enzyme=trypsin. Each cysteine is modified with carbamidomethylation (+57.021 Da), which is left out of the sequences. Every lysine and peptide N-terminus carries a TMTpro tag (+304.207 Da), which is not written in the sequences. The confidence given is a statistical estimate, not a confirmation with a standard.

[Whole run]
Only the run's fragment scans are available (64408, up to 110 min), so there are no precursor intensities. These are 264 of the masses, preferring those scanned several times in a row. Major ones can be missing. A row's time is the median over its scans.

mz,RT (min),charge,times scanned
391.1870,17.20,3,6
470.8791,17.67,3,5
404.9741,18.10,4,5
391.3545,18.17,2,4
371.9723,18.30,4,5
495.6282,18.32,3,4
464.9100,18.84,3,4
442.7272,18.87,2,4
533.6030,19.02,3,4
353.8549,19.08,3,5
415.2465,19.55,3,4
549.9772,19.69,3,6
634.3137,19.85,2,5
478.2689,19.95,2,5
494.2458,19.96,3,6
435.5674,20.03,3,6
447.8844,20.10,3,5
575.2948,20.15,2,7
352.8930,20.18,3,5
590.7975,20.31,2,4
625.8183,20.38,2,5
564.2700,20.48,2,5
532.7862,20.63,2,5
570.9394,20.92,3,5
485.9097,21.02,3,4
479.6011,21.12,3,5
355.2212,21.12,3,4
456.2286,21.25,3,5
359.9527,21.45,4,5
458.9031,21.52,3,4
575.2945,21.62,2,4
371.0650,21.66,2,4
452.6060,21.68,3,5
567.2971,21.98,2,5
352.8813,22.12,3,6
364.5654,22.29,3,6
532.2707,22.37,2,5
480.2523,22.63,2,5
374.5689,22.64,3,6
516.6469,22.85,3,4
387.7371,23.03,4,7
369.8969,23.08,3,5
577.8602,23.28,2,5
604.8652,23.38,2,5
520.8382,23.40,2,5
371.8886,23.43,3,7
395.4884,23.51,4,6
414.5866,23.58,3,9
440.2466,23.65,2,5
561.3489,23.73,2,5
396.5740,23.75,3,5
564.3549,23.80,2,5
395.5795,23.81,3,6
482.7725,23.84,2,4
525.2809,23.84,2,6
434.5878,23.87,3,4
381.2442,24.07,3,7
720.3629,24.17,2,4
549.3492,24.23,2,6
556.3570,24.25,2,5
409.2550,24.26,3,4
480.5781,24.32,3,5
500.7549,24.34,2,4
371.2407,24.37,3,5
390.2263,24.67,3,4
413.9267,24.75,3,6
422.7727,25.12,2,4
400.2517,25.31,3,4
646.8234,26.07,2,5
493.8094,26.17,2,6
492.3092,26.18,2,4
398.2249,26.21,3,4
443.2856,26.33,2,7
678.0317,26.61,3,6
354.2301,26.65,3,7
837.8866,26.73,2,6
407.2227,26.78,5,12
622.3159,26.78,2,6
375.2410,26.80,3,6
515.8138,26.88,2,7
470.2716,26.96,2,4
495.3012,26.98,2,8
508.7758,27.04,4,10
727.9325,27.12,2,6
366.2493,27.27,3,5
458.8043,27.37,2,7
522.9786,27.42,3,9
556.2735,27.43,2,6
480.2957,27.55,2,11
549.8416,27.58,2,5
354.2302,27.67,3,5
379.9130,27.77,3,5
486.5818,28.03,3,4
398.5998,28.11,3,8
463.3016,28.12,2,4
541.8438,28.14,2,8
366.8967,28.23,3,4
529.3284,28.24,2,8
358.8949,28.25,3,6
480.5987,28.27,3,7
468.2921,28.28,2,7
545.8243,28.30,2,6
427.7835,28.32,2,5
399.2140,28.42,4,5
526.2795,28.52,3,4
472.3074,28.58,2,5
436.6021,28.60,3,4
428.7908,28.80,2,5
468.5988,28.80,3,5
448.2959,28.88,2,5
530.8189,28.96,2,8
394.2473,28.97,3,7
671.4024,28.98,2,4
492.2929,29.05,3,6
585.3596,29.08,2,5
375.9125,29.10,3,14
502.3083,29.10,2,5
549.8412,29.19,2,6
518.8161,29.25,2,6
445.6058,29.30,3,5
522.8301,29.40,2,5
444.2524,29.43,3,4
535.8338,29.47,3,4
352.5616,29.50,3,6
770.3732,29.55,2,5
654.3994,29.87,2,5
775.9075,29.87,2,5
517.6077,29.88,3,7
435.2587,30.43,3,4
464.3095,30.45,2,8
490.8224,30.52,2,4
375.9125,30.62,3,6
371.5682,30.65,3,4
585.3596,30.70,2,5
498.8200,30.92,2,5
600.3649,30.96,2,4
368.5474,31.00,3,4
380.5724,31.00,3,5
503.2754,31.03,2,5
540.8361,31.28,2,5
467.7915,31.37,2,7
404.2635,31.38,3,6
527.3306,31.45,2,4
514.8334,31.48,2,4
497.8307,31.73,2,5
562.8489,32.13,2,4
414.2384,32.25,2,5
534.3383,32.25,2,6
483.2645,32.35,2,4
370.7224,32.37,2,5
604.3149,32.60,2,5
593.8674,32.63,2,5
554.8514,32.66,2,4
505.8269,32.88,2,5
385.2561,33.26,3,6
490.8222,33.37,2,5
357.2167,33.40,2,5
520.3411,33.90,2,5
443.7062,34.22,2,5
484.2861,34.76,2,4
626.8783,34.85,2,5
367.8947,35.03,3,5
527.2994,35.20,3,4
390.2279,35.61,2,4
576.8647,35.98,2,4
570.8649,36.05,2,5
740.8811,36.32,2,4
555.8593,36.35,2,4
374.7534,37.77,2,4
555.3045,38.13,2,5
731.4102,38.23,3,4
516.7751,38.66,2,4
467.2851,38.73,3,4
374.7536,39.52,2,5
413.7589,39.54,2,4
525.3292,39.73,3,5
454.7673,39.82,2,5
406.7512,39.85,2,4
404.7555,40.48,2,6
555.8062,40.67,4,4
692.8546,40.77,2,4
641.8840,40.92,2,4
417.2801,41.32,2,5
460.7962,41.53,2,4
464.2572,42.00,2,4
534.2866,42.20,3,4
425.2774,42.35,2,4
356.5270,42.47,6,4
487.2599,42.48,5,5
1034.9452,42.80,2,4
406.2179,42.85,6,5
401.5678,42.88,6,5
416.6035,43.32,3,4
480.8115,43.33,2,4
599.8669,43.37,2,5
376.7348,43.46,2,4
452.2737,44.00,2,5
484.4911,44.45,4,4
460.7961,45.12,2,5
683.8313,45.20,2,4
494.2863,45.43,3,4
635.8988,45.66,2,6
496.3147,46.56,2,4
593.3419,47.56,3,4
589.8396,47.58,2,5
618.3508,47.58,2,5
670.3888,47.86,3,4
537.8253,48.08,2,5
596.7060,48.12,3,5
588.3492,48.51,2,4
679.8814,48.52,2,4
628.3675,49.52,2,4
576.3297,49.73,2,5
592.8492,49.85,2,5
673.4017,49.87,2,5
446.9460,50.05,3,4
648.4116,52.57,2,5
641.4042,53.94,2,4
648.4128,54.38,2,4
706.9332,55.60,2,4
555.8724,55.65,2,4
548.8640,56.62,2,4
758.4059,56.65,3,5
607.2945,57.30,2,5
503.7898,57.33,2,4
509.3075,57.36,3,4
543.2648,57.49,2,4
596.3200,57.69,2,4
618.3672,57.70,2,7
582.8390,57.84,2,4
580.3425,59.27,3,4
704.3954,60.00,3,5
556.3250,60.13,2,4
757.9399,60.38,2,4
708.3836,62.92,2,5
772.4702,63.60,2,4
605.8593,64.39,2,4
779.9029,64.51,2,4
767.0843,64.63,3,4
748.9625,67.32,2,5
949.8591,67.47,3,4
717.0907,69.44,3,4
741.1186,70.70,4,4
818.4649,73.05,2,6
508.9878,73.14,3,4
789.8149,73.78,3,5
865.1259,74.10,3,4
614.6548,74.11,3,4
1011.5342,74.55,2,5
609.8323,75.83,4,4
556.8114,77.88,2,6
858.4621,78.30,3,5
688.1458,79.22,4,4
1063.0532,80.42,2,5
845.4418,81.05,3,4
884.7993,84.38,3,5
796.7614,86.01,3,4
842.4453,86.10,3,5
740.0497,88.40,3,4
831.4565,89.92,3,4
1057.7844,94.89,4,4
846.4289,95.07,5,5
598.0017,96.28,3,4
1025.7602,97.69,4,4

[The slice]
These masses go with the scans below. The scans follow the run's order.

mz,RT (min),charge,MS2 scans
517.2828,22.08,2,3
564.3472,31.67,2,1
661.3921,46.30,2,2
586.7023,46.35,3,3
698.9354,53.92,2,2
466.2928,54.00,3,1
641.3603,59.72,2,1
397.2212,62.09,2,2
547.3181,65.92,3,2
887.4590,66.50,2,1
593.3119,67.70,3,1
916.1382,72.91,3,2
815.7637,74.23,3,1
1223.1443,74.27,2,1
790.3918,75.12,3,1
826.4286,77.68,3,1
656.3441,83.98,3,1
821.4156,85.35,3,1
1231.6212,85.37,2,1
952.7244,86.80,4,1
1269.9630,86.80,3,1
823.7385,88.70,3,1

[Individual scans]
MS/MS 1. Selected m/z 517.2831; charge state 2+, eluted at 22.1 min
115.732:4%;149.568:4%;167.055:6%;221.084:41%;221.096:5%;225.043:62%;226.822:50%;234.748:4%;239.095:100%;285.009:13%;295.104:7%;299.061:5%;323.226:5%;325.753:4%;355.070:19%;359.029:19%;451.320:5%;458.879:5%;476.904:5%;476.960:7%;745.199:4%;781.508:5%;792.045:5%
What each peak is: none made
Matches: no peptide assigned

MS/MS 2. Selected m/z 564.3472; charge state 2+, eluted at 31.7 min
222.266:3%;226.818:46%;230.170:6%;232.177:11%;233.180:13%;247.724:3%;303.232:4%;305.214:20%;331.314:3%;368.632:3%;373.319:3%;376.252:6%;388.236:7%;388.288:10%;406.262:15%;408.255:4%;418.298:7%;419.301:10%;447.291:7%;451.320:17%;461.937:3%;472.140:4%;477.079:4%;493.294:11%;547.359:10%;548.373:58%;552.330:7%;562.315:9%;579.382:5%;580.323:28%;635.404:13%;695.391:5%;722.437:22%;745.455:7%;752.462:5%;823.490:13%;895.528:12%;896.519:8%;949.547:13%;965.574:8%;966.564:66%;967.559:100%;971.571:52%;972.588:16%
What each peak is: none made
Matches: unknown

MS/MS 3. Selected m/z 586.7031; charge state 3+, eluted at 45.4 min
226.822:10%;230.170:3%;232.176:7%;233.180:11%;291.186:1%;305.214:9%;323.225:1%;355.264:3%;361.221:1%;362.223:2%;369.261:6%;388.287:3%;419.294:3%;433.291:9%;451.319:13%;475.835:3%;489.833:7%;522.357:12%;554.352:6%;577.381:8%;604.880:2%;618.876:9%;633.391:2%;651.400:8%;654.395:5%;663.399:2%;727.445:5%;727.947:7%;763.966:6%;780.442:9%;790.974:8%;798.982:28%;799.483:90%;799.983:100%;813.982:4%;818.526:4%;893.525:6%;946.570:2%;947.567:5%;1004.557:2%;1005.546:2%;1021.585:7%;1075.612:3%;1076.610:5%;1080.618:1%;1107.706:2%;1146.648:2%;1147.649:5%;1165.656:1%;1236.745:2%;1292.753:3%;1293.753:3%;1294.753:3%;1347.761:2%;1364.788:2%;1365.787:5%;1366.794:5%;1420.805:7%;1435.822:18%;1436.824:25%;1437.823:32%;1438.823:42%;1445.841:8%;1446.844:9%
What each peak is:
451.319 y1+
522.357 y2+
651.400 y3+
780.442 y4+
893.525 y5+
1021.585 y6+
369.261 b1++
433.291 b2++
489.833 b3++
1107.706 b4+
554.352 b4++
1236.745 b5+
618.876 b5++
654.395 b6++
633.391 y3-H2O+
1004.557 y6-NH3+
305.214 tag ion
Matches: {"KQLEEAK": "very high"}

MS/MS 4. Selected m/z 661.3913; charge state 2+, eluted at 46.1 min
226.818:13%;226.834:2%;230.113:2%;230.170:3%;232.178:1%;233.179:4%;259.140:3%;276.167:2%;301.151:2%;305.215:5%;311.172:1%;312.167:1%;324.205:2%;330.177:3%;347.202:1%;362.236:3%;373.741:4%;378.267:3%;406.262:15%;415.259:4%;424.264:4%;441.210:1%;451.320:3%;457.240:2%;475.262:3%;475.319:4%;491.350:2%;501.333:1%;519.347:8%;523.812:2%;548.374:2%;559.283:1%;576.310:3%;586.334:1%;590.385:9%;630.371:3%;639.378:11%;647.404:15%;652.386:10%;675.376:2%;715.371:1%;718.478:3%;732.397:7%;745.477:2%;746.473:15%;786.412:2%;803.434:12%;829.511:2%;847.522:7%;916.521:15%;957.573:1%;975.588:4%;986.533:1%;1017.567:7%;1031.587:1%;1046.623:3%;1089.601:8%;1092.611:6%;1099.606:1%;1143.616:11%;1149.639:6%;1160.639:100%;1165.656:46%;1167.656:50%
What each peak is:
276.167 y2+
347.202 y3+
475.262 y4+
576.310 y5+
675.376 y6+
732.397 y7+
803.434 y8+
916.521 y9+
406.262 b1+
519.347 b2+
590.385 b3+
647.404 b4+
746.473 b5+
847.522 b6+
975.588 b7+
1046.623 b8+
259.140 y2-NH3+
330.177 y3-NH3+
559.283 y5-NH3+
715.371 y7-NH3+
786.412 y8-NH3+
501.333 b2-H2O+
829.511 b6-H2O+
957.573 b7-H2O+
378.267 a1+
491.350 a2+
718.478 a5+
652.386 precursor-H2O++
301.151 int TQA
305.215 tag ion
Matches: {"TIAGVTQATR": "very high"}

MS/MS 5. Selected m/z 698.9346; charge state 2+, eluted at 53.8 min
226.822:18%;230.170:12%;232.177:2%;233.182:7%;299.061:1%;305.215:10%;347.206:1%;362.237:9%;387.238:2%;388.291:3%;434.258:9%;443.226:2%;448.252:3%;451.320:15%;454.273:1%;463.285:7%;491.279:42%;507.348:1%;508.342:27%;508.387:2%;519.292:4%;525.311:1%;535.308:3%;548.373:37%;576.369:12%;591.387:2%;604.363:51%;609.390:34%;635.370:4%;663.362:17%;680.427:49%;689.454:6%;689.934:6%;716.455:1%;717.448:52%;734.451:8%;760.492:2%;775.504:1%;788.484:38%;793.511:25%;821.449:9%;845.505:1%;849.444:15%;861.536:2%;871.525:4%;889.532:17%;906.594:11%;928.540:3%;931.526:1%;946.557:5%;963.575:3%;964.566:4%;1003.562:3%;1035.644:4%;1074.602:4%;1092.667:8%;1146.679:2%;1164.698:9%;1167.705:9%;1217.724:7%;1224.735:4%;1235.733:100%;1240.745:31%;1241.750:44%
What each peak is:
451.320 y1+
508.342 y2+
609.390 y3+
680.427 y4+
793.511 y5+
906.594 y6+
1035.644 y7+
362.237 b1+
491.279 b2+
604.363 b3+
717.448 b4+
788.484 b5+
889.532 b6+
946.557 b7+
775.504 y5-H2O+
871.525 b6-H2O+
928.540 b7-H2O+
463.285 a2+
576.369 a3+
689.454 a4+
760.492 a5+
861.536 a6+
689.934 precursor-H2O++
305.215 tag ion
Matches: {"GEIIATGK": "very high"}

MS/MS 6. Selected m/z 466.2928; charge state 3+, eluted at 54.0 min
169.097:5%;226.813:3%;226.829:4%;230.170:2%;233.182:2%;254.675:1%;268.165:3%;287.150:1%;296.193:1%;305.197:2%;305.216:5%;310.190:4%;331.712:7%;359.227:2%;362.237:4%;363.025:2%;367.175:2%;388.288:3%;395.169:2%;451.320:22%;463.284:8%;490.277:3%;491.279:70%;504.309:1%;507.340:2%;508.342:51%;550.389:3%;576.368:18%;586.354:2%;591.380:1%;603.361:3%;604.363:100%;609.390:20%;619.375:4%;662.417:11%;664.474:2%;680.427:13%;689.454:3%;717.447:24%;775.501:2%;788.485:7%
The same neutral mass as scan 5, at another charge and at about the same time. The peaks in common include that scan's b2+, b3+, b4+, b5+, y1+, y2+, y3+ and y4+.
What each peak is:
451.320 y1+
508.342 y2+
254.675 y2++
609.390 y3+
305.197 y3++
680.427 y4+
362.237 b1+
491.279 b2+
604.363 b3+
717.447 b4+
788.485 b5+
591.380 y3-H2O+
296.193 y3-H2O++
662.417 y4-H2O+
331.712 y4-H2O++
775.501 y5-H2O+
586.354 b3-H2O+
463.284 a2+
576.368 a3+
689.454 a4+
305.216 tag ion
Matches: {"GEIIATGK": "very high"}

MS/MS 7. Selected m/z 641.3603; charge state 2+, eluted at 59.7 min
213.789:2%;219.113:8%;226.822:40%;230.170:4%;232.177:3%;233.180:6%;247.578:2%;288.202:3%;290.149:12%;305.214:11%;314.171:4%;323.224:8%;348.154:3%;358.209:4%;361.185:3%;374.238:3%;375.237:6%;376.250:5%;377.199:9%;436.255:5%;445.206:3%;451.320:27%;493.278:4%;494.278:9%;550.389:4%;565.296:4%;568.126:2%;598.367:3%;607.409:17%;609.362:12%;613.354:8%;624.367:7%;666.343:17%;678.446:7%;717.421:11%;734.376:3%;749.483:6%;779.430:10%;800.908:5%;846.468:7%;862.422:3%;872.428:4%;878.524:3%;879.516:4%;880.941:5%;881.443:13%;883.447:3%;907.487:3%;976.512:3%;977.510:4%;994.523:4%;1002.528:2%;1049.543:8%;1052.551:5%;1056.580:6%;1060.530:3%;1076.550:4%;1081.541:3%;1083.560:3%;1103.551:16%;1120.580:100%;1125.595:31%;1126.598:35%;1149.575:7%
What each peak is:
288.202 y2+
375.237 y3+
717.421 y6+
846.468 y7+
436.255 b1+
565.296 b2+
666.343 b3+
779.430 b4+
907.487 b5+
994.523 b6+
358.209 y3-NH3+
598.367 y5-H2O+
976.512 b6-H2O+
305.214 tag ion
Matches: {"METIQSLR": "high"}

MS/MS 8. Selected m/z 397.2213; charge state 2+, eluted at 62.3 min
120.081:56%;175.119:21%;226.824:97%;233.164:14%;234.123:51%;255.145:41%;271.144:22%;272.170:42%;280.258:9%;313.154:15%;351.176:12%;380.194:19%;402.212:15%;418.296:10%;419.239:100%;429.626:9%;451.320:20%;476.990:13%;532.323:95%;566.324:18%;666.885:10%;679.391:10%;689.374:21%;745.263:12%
What each peak is: none made
Matches: unidentified

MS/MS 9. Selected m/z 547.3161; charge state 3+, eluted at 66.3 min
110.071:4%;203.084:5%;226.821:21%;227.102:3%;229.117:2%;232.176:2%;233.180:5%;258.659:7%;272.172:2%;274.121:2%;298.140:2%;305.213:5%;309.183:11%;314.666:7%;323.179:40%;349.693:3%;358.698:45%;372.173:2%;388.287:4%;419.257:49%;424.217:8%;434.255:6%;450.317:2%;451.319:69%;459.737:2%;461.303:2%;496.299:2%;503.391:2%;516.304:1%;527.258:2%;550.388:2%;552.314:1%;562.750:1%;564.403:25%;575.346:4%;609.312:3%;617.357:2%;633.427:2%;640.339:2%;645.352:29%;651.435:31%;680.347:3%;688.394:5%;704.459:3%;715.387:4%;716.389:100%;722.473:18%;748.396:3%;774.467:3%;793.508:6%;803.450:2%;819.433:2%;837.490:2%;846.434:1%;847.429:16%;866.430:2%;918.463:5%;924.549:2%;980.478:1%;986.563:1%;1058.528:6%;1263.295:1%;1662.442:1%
What each peak is:
451.319 y1+
564.403 y2+
651.435 y3+
722.473 y4+
793.508 y5+
924.549 y6+
419.257 b1+
516.304 b2+
645.352 b3+
716.389 b4+
847.429 b5+
918.463 b6+
633.427 y3-H2O+
704.459 y4-H2O+
1058.528 b8-H2O+
617.357 a3+
688.394 a4+
819.433 a5+
203.084 int AM
227.102 int PE
274.121 int AMA
298.140 int PEA
305.213 tag ion
Matches: {"NPEAMAASLK": "very high"}

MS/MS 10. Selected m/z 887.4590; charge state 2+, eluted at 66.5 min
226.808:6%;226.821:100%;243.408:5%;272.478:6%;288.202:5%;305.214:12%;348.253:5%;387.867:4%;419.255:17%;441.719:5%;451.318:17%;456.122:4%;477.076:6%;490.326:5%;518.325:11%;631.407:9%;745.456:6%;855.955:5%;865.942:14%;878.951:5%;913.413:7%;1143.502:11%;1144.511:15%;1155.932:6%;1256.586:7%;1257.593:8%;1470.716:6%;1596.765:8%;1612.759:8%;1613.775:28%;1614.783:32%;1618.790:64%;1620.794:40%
What each peak is:
913.413 y9+
1143.502 y11+
1256.586 y12+
419.255 b1+
518.325 b2+
631.407 b3+
490.326 a2+
305.214 tag ion
1257.593 y12+ isotope
Matches: {"NVITEASYTMAGGR": "high"}

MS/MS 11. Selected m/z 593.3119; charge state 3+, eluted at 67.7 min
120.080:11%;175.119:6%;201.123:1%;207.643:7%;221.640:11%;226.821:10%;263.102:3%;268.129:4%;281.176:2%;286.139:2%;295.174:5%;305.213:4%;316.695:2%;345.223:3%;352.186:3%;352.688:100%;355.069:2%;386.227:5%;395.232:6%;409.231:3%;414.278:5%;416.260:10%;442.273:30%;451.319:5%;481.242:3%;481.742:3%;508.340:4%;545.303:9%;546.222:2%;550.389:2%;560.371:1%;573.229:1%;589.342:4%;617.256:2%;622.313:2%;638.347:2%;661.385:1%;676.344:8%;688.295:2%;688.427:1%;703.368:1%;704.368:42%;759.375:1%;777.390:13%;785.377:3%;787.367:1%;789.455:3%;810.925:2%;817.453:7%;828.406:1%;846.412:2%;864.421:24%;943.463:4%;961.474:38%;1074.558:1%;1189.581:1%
What each peak is:
175.119 y1+
345.223 y3+
416.260 y4+
545.303 y5+
676.344 y6+
777.390 y7+
864.421 y8+
961.474 y9+
481.242 y9++
1074.558 y10+
1189.581 y11+
442.273 b1+
221.640 b1++
589.342 b2+
295.174 b2++
704.368 b3+
352.688 b3++
817.453 b4+
409.231 b4++
759.375 y7-H2O+
846.412 y8-H2O+
943.463 y9-H2O+
414.278 a1+
789.455 a4+
263.102 int FD
268.129 int PST-H2O
286.139 int PST
546.222 int PSTME
617.256 int PSTMEA
120.080 immonium F
305.213 tag ion
481.742 y9++ isotope
Matches: {"HFDIPSTMEAAVR": "very high"}

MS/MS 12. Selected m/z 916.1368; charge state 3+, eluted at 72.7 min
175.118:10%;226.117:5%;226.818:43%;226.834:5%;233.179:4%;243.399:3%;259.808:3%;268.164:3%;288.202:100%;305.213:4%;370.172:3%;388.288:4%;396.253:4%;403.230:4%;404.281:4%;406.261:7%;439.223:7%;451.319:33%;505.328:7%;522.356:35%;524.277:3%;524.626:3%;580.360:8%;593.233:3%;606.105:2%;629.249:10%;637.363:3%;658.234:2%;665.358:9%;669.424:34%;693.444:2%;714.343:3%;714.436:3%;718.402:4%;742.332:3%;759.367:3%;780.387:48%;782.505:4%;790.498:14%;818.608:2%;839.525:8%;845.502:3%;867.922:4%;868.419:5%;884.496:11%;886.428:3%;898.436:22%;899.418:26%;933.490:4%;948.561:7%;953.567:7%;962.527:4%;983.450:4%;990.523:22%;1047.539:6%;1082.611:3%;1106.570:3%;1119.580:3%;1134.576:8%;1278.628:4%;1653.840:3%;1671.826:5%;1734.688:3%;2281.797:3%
What each peak is:
451.319 y1+
522.356 y2+
669.424 y3+
782.505 y4+
839.525 y5+
953.567 y6+
1082.611 y7+
406.261 b1+
505.328 b2+
665.358 b3+
780.387 b4+
990.523 b6+
1047.539 b7+
1134.576 b8+
1278.628 b10+
637.363 a3+
962.527 a6+
268.164 int PLG
305.213 tag ion
Matches: {"TVCDPLGSGSANNSENGLFAK": "very high"}
Another precursor seems to contribute: VNAENTWM(ox)SGPQYGTPIEK [z=3] - y2+ 580.360, y3+ 693.444, b4+ 718.402, y4+ 790.498, b6+ 933.490, y6+ 948.561, b7+ 1119.580

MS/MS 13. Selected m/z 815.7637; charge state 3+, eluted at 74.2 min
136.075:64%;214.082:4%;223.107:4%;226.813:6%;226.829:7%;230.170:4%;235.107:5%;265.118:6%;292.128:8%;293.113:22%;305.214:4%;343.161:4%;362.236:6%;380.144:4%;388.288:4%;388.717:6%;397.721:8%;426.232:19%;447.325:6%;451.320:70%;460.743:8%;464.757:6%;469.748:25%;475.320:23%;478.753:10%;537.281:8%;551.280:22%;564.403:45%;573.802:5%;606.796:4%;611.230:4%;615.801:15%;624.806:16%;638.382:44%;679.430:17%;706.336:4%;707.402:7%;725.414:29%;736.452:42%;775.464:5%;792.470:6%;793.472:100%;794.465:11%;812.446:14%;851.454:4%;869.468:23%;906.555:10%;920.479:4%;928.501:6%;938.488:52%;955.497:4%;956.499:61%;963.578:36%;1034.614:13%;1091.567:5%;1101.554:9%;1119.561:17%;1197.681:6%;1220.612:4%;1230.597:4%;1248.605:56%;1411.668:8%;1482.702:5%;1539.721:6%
What each peak is:
451.320 y1+
564.403 y2+
679.430 y3+
736.452 y4+
793.472 y5+
906.555 y6+
963.578 y7+
1034.614 y8+
1197.681 y9+
362.236 b1+
475.320 b2+
638.382 b3+
725.414 b4+
812.446 b5+
869.468 b6+
956.499 b7+
1119.561 b8+
1248.605 b9+
1411.668 b10+
1482.702 b11+
1539.721 b12+
775.464 y5-H2O+
707.402 b4-H2O+
851.454 b6-H2O+
938.488 b7-H2O+
1101.554 b8-H2O+
1230.597 b9-H2O+
447.325 a2+
928.501 a7+
1091.567 a8+
1220.612 a9+
235.107 int YA
265.118 int YE-CO
292.128 int YAG
293.113 int YE
343.161 int LGGD
380.144 int SYE
136.075 immonium Y
305.214 tag ion
Matches: {"GIYSSGSYEYAGLGGDLK": "very high"}

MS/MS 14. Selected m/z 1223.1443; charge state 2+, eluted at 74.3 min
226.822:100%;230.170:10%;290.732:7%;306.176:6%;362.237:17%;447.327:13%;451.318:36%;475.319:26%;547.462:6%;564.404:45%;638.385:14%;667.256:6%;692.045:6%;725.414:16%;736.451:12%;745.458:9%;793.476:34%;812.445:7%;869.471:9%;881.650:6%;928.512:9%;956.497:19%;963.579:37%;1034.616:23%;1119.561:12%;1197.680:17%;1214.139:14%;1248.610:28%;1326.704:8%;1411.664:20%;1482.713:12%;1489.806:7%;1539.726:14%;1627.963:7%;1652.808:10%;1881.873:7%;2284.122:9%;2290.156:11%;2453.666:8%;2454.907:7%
Same neutral mass as scan 13, at another charge and at about the same time. Shared peaks include scan 13's b12+, y1+, y2+, y4+, y5+, y7+, y8+ and y9+.
What each peak is:
451.318 y1+
564.404 y2+
736.451 y4+
793.476 y5+
963.579 y7+
1034.616 y8+
1197.680 y9+
1326.704 y10+
1489.806 y11+
362.237 b1+
475.319 b2+
638.385 b3+
725.414 b4+
812.445 b5+
869.471 b6+
956.497 b7+
1119.561 b8+
1248.610 b9+
1411.664 b10+
1482.713 b11+
1539.726 b12+
1652.808 b13+
1881.873 b16+
447.327 a2+
1214.139 precursor-H2O++
Matches: {"GIYSSGSYEYAGLGGDLK": "very high"}

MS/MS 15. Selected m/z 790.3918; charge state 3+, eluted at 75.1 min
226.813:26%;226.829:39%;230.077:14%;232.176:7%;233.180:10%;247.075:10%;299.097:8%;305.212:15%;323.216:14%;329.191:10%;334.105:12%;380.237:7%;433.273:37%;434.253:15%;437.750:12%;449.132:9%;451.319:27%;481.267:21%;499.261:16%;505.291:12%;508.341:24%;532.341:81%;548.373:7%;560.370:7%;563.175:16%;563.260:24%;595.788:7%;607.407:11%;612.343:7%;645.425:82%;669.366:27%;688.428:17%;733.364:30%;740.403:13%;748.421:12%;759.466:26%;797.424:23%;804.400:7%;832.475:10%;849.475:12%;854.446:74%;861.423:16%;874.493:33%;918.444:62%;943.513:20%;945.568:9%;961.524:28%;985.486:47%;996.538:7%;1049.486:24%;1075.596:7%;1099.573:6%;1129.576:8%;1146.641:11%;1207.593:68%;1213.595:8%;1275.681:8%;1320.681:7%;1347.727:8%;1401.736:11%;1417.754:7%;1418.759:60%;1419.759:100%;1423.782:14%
What each peak is:
329.191 y3+
563.260 y5+
733.364 y7+
804.400 y8+
861.423 y9+
918.444 y10+
1049.486 y11+
433.273 b1+
532.341 b2+
645.425 b3+
759.466 b4+
874.493 b5+
961.524 b6+
1207.593 b8+
1320.681 b9+
499.261 y5-CH4SO+
612.343 y6-CH4SO+
669.366 y7-CH4SO+
740.403 y8-CH4SO+
797.424 y9-CH4SO+
854.446 y10-CH4SO+
985.486 y11-CH4SO+
1213.595 y13-CH4SO+
943.513 b6-H2O+
334.105 int DSM
449.132 int DSMD
305.212 tag ion
Matches: {"QVINDSMDIMGGAGISM(ox)GPR": "very high"}

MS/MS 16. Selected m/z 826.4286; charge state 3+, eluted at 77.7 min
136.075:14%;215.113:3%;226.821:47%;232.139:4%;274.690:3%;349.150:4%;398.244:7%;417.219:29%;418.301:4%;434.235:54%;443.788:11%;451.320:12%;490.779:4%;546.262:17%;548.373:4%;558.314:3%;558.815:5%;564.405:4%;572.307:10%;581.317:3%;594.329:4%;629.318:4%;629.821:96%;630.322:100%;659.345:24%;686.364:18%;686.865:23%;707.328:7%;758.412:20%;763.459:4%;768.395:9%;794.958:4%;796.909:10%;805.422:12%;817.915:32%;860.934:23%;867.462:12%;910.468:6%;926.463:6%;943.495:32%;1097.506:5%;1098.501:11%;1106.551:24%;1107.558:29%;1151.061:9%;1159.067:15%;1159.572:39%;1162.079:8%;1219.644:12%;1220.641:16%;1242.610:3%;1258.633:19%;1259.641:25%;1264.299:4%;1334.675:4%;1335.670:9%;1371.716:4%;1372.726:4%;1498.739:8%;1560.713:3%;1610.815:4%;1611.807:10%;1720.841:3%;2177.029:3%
What each peak is:
232.139 y2+
417.219 y4+
546.262 y5+
659.345 y6+
758.412 y7+
943.495 y9+
1106.551 y10+
1219.644 y11+
1334.675 y12+
1610.815 y14+
867.462 b5+
434.235 b5++
490.779 b6++
572.307 b7++
1258.633 b8+
629.821 b8++
1371.716 b9+
686.364 b9++
215.113 y2-NH3+
926.463 y9-NH3+
796.909 y14-H2O++
349.150 int YGQ
136.075 immonium Y
630.322 b8++ isotope
686.865 b9++ isotope
1107.558 y10+ isotope
1220.641 y11+ isotope
1259.641 b8+ isotope
1372.726 b9+ isotope
Matches: {"RYGADIYDIYGQVIEGQGR": "very high"}

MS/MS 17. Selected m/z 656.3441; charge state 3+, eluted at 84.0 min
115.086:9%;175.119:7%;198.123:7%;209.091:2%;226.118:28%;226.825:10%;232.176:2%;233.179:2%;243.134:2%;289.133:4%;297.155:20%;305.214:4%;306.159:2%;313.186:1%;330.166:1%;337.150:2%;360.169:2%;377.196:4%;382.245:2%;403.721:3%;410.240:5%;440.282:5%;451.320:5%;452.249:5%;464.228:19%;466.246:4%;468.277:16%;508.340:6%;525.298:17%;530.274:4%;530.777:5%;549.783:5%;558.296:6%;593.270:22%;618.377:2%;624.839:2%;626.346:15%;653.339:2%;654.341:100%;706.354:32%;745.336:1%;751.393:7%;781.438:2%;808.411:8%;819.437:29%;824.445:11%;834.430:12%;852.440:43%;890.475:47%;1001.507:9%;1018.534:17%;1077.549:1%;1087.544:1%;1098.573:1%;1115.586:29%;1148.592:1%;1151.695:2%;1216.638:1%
What each peak is:
175.119 y1+
306.159 y2+
377.196 y3+
464.228 y4+
593.270 y5+
706.354 y6+
819.437 y7+
890.475 y8+
1018.534 y9+
1115.586 y10+
558.296 y10++
1216.638 y11+
468.277 b1+
525.298 b2+
654.341 b3+
751.393 b4+
852.440 b5+
1077.549 b7+
1148.592 b8+
289.133 y2-NH3+
360.169 y3-NH3+
1001.507 y9-NH3+
549.783 y10-NH3++
834.430 b5-H2O+
440.282 a1+
626.346 a3+
824.445 a5+
198.123 int PQ-CO
226.118 int PQ
243.134 int LE
297.155 int PQA
313.186 int QAL
330.166 int LES
410.240 int PQAL
305.214 tag ion
Matches: {"YGEPTPQALLESAMR": "very high"}

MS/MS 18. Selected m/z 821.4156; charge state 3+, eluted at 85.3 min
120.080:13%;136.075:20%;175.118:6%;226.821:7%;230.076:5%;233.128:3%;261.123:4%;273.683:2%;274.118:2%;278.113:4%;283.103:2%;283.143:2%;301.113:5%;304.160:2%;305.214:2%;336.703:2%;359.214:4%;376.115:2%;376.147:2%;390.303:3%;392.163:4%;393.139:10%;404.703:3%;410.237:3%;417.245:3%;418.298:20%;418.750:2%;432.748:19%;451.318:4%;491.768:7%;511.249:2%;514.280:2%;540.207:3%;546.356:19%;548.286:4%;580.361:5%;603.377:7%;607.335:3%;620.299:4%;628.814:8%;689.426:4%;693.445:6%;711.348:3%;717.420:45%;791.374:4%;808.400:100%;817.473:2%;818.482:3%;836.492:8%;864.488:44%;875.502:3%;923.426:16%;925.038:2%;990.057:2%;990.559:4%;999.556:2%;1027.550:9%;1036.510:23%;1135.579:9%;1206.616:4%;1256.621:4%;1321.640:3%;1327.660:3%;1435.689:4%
What each peak is:
175.118 y1+
304.160 y2+
417.245 y3+
548.286 y4+
711.348 y5+
808.400 y6+
404.703 y6++
923.426 y7+
1036.510 y8+
1135.579 y9+
1206.616 y10+
1321.640 y11+
1435.689 y12+
418.298 b1+
546.356 b2+
603.377 b3+
717.420 b4+
864.488 b5+
1027.550 b6+
1256.621 b8+
1327.660 b9+
791.374 y6-NH3+
390.303 a1+
689.426 a4+
836.492 a5+
999.556 a6+
230.076 int ND
233.128 int PY-CO
261.123 int PY
278.113 int YN
301.113 int NDA
376.147 int DPY
392.163 int PYM
393.139 int YND
540.207 int FYND
120.080 immonium F
136.075 immonium Y
305.214 tag ion
Matches: {"LQGNFYNDAVIDPYMLER": "very high"}

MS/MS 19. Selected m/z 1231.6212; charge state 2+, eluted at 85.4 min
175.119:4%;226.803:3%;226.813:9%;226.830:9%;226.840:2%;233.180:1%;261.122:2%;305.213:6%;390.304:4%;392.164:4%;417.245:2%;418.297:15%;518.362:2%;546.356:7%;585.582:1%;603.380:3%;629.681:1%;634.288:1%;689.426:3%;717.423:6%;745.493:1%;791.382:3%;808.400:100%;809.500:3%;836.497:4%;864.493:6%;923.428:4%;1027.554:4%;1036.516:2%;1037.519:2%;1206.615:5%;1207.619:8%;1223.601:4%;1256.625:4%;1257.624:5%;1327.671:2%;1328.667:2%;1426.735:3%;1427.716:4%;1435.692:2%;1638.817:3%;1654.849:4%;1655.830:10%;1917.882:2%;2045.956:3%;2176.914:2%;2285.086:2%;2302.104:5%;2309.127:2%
Same neutral mass as scan 18, at another charge and at about the same time. The peaks in common include that scan's b9+, y1+, y3+, y6+, y7+, y8+, y10+ and y12+.
What each peak is:
175.119 y1+
417.245 y3+
808.400 y6+
923.428 y7+
1036.516 y8+
1206.615 y10+
1435.692 y12+
418.297 b1+
546.356 b2+
603.380 b3+
717.423 b4+
864.493 b5+
1027.554 b6+
1256.625 b8+
1327.671 b9+
1426.735 b10+
1654.849 b12+
791.382 y6-NH3+
390.304 a1+
518.362 a2+
689.426 a4+
836.497 a5+
261.122 int PY
392.164 int PYM
634.288 int PYMLE
305.213 tag ion
1037.519 y8+ isotope
1257.624 b8+ isotope
1328.667 b9+ isotope
Matches: {"LQGNFYNDAVIDPYMLER": "very high"}

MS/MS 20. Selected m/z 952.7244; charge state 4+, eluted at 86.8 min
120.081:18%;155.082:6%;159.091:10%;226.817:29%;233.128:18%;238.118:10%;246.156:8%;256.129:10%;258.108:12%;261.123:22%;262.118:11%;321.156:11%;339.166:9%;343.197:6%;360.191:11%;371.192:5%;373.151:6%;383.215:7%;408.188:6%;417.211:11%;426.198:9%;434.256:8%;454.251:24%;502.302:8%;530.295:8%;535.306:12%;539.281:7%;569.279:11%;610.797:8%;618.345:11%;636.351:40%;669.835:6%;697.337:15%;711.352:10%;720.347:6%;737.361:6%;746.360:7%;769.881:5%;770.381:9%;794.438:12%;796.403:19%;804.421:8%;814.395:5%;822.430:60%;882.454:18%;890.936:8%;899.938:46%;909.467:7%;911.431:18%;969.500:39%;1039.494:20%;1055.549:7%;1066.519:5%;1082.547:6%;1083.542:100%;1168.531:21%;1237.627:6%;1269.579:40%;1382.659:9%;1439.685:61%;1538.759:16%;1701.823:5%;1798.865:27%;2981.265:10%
What each peak is:
246.156 y2+
383.215 y3+
454.251 y4+
569.279 y5+
697.337 y6+
796.403 y7+
911.431 y8+
1039.494 y9+
1168.531 y10+
1269.579 y11+
1382.659 y12+
720.347 y13++
1538.759 y14+
769.881 y14++
1701.823 y15+
1798.865 y16+
899.938 y16++
434.256 b1+
535.306 b2+
636.351 b3+
822.430 b4+
969.500 b5+
1083.542 b6+
1237.627 b8+
890.936 y16-H2O++
618.345 b3-H2O+
804.421 b4-H2O+
1066.519 b6-NH3+
794.438 a4+
1055.549 a6+
155.082 int PG
233.128 int PY-CO
238.118 int PGT-H2O
256.129 int PGT
258.108 int EQ
261.123 int PY
262.118 int FN
360.191 int PYV
371.192 int LAEG
417.211 int PYVG
530.295 int PYVGL
120.081 immonium F
159.091 immonium W
770.381 y14++ isotope
Matches: {"ETTWFNPGTTSLAEGLPYVGLTEQDVQDAHAR": "very high"}

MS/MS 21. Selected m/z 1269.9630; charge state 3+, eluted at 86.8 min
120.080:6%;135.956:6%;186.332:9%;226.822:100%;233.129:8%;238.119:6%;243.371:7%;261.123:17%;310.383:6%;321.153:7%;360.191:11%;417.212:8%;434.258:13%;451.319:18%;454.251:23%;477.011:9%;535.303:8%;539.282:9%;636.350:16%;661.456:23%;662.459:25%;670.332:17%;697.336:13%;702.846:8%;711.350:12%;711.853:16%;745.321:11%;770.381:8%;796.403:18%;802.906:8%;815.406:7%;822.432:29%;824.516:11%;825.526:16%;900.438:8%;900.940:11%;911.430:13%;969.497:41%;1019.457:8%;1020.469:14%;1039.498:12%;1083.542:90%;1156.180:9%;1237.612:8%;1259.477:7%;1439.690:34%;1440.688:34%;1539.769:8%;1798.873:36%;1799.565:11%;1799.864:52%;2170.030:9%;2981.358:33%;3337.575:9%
The same neutral mass as scan 20, at another charge and at about the same time. The peaks in common include scan 20's b6+, b8+, y4+, y6+, y7+, y8+, y9+ and y16+.
What each peak is:
454.251 y4+
697.336 y6+
796.403 y7+
911.430 y8+
1039.498 y9+
1798.873 y16+
434.258 b1+
535.303 b2+
636.350 b3+
822.432 b4+
969.497 b5+
1083.542 b6+
1237.612 b8+
3337.575 b28-NH3+
360.191 int PYV
417.212 int PYVG
120.080 immonium F
1799.864 y16+ isotope
Matches: {"ETTWFNPGTTSLAEGLPYVGLTEQDVQDAHAR": "high"}

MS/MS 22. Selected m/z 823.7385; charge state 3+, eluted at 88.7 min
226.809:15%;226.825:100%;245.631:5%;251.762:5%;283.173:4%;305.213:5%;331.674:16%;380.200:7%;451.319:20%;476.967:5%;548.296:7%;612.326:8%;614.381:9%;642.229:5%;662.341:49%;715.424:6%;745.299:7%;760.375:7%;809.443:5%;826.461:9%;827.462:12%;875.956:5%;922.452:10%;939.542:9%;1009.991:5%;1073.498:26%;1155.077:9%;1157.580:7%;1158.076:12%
What each peak is:
760.375 y5+
1073.498 y8+
548.296 b2+
662.341 b3+
922.452 b5+
305.213 tag ion
Matches: {"NENPYIVFDPTDFQFYR": "high"}
Another precursor seems to contribute: GYSLTIPIAQEDGAPVSTILDETYK [z=4] - y1+ 451.319, b3+ 612.326, y2+ 614.381, y3+ 715.424, b5+ 826.461, b6+ 939.542

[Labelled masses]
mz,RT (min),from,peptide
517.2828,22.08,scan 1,no label
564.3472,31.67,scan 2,no label
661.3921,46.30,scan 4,TIAGVTQATR
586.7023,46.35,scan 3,KQLEEAK
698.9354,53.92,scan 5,GEIIATGK
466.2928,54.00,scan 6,GEIIATGK
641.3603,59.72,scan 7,METIQSLR
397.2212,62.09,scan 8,no label
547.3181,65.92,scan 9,NPEAMAASLK
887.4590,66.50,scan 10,NVITEASYTMAGGR
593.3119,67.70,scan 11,HFDIPSTMEAAVR
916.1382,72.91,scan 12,TVCDPLGSGSANNSENGLFAK
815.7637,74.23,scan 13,GIYSSGSYEYAGLGGDLK
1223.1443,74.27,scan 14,GIYSSGSYEYAGLGGDLK
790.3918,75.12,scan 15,QVINDSMDIMGGAGISM(ox)GPR
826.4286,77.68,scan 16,RYGADIYDIYGQVIEGQGR
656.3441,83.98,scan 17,YGEPTPQALLESAMR
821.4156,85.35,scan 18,LQGNFYNDAVIDPYMLER
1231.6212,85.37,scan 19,LQGNFYNDAVIDPYMLER
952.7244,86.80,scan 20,ETTWFNPGTTSLAEGLPYVGLTEQDVQDAHAR
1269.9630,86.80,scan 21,ETTWFNPGTTSLAEGLPYVGLTEQDVQDAHAR
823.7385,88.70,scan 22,NENPYIVFDPTDFQFYR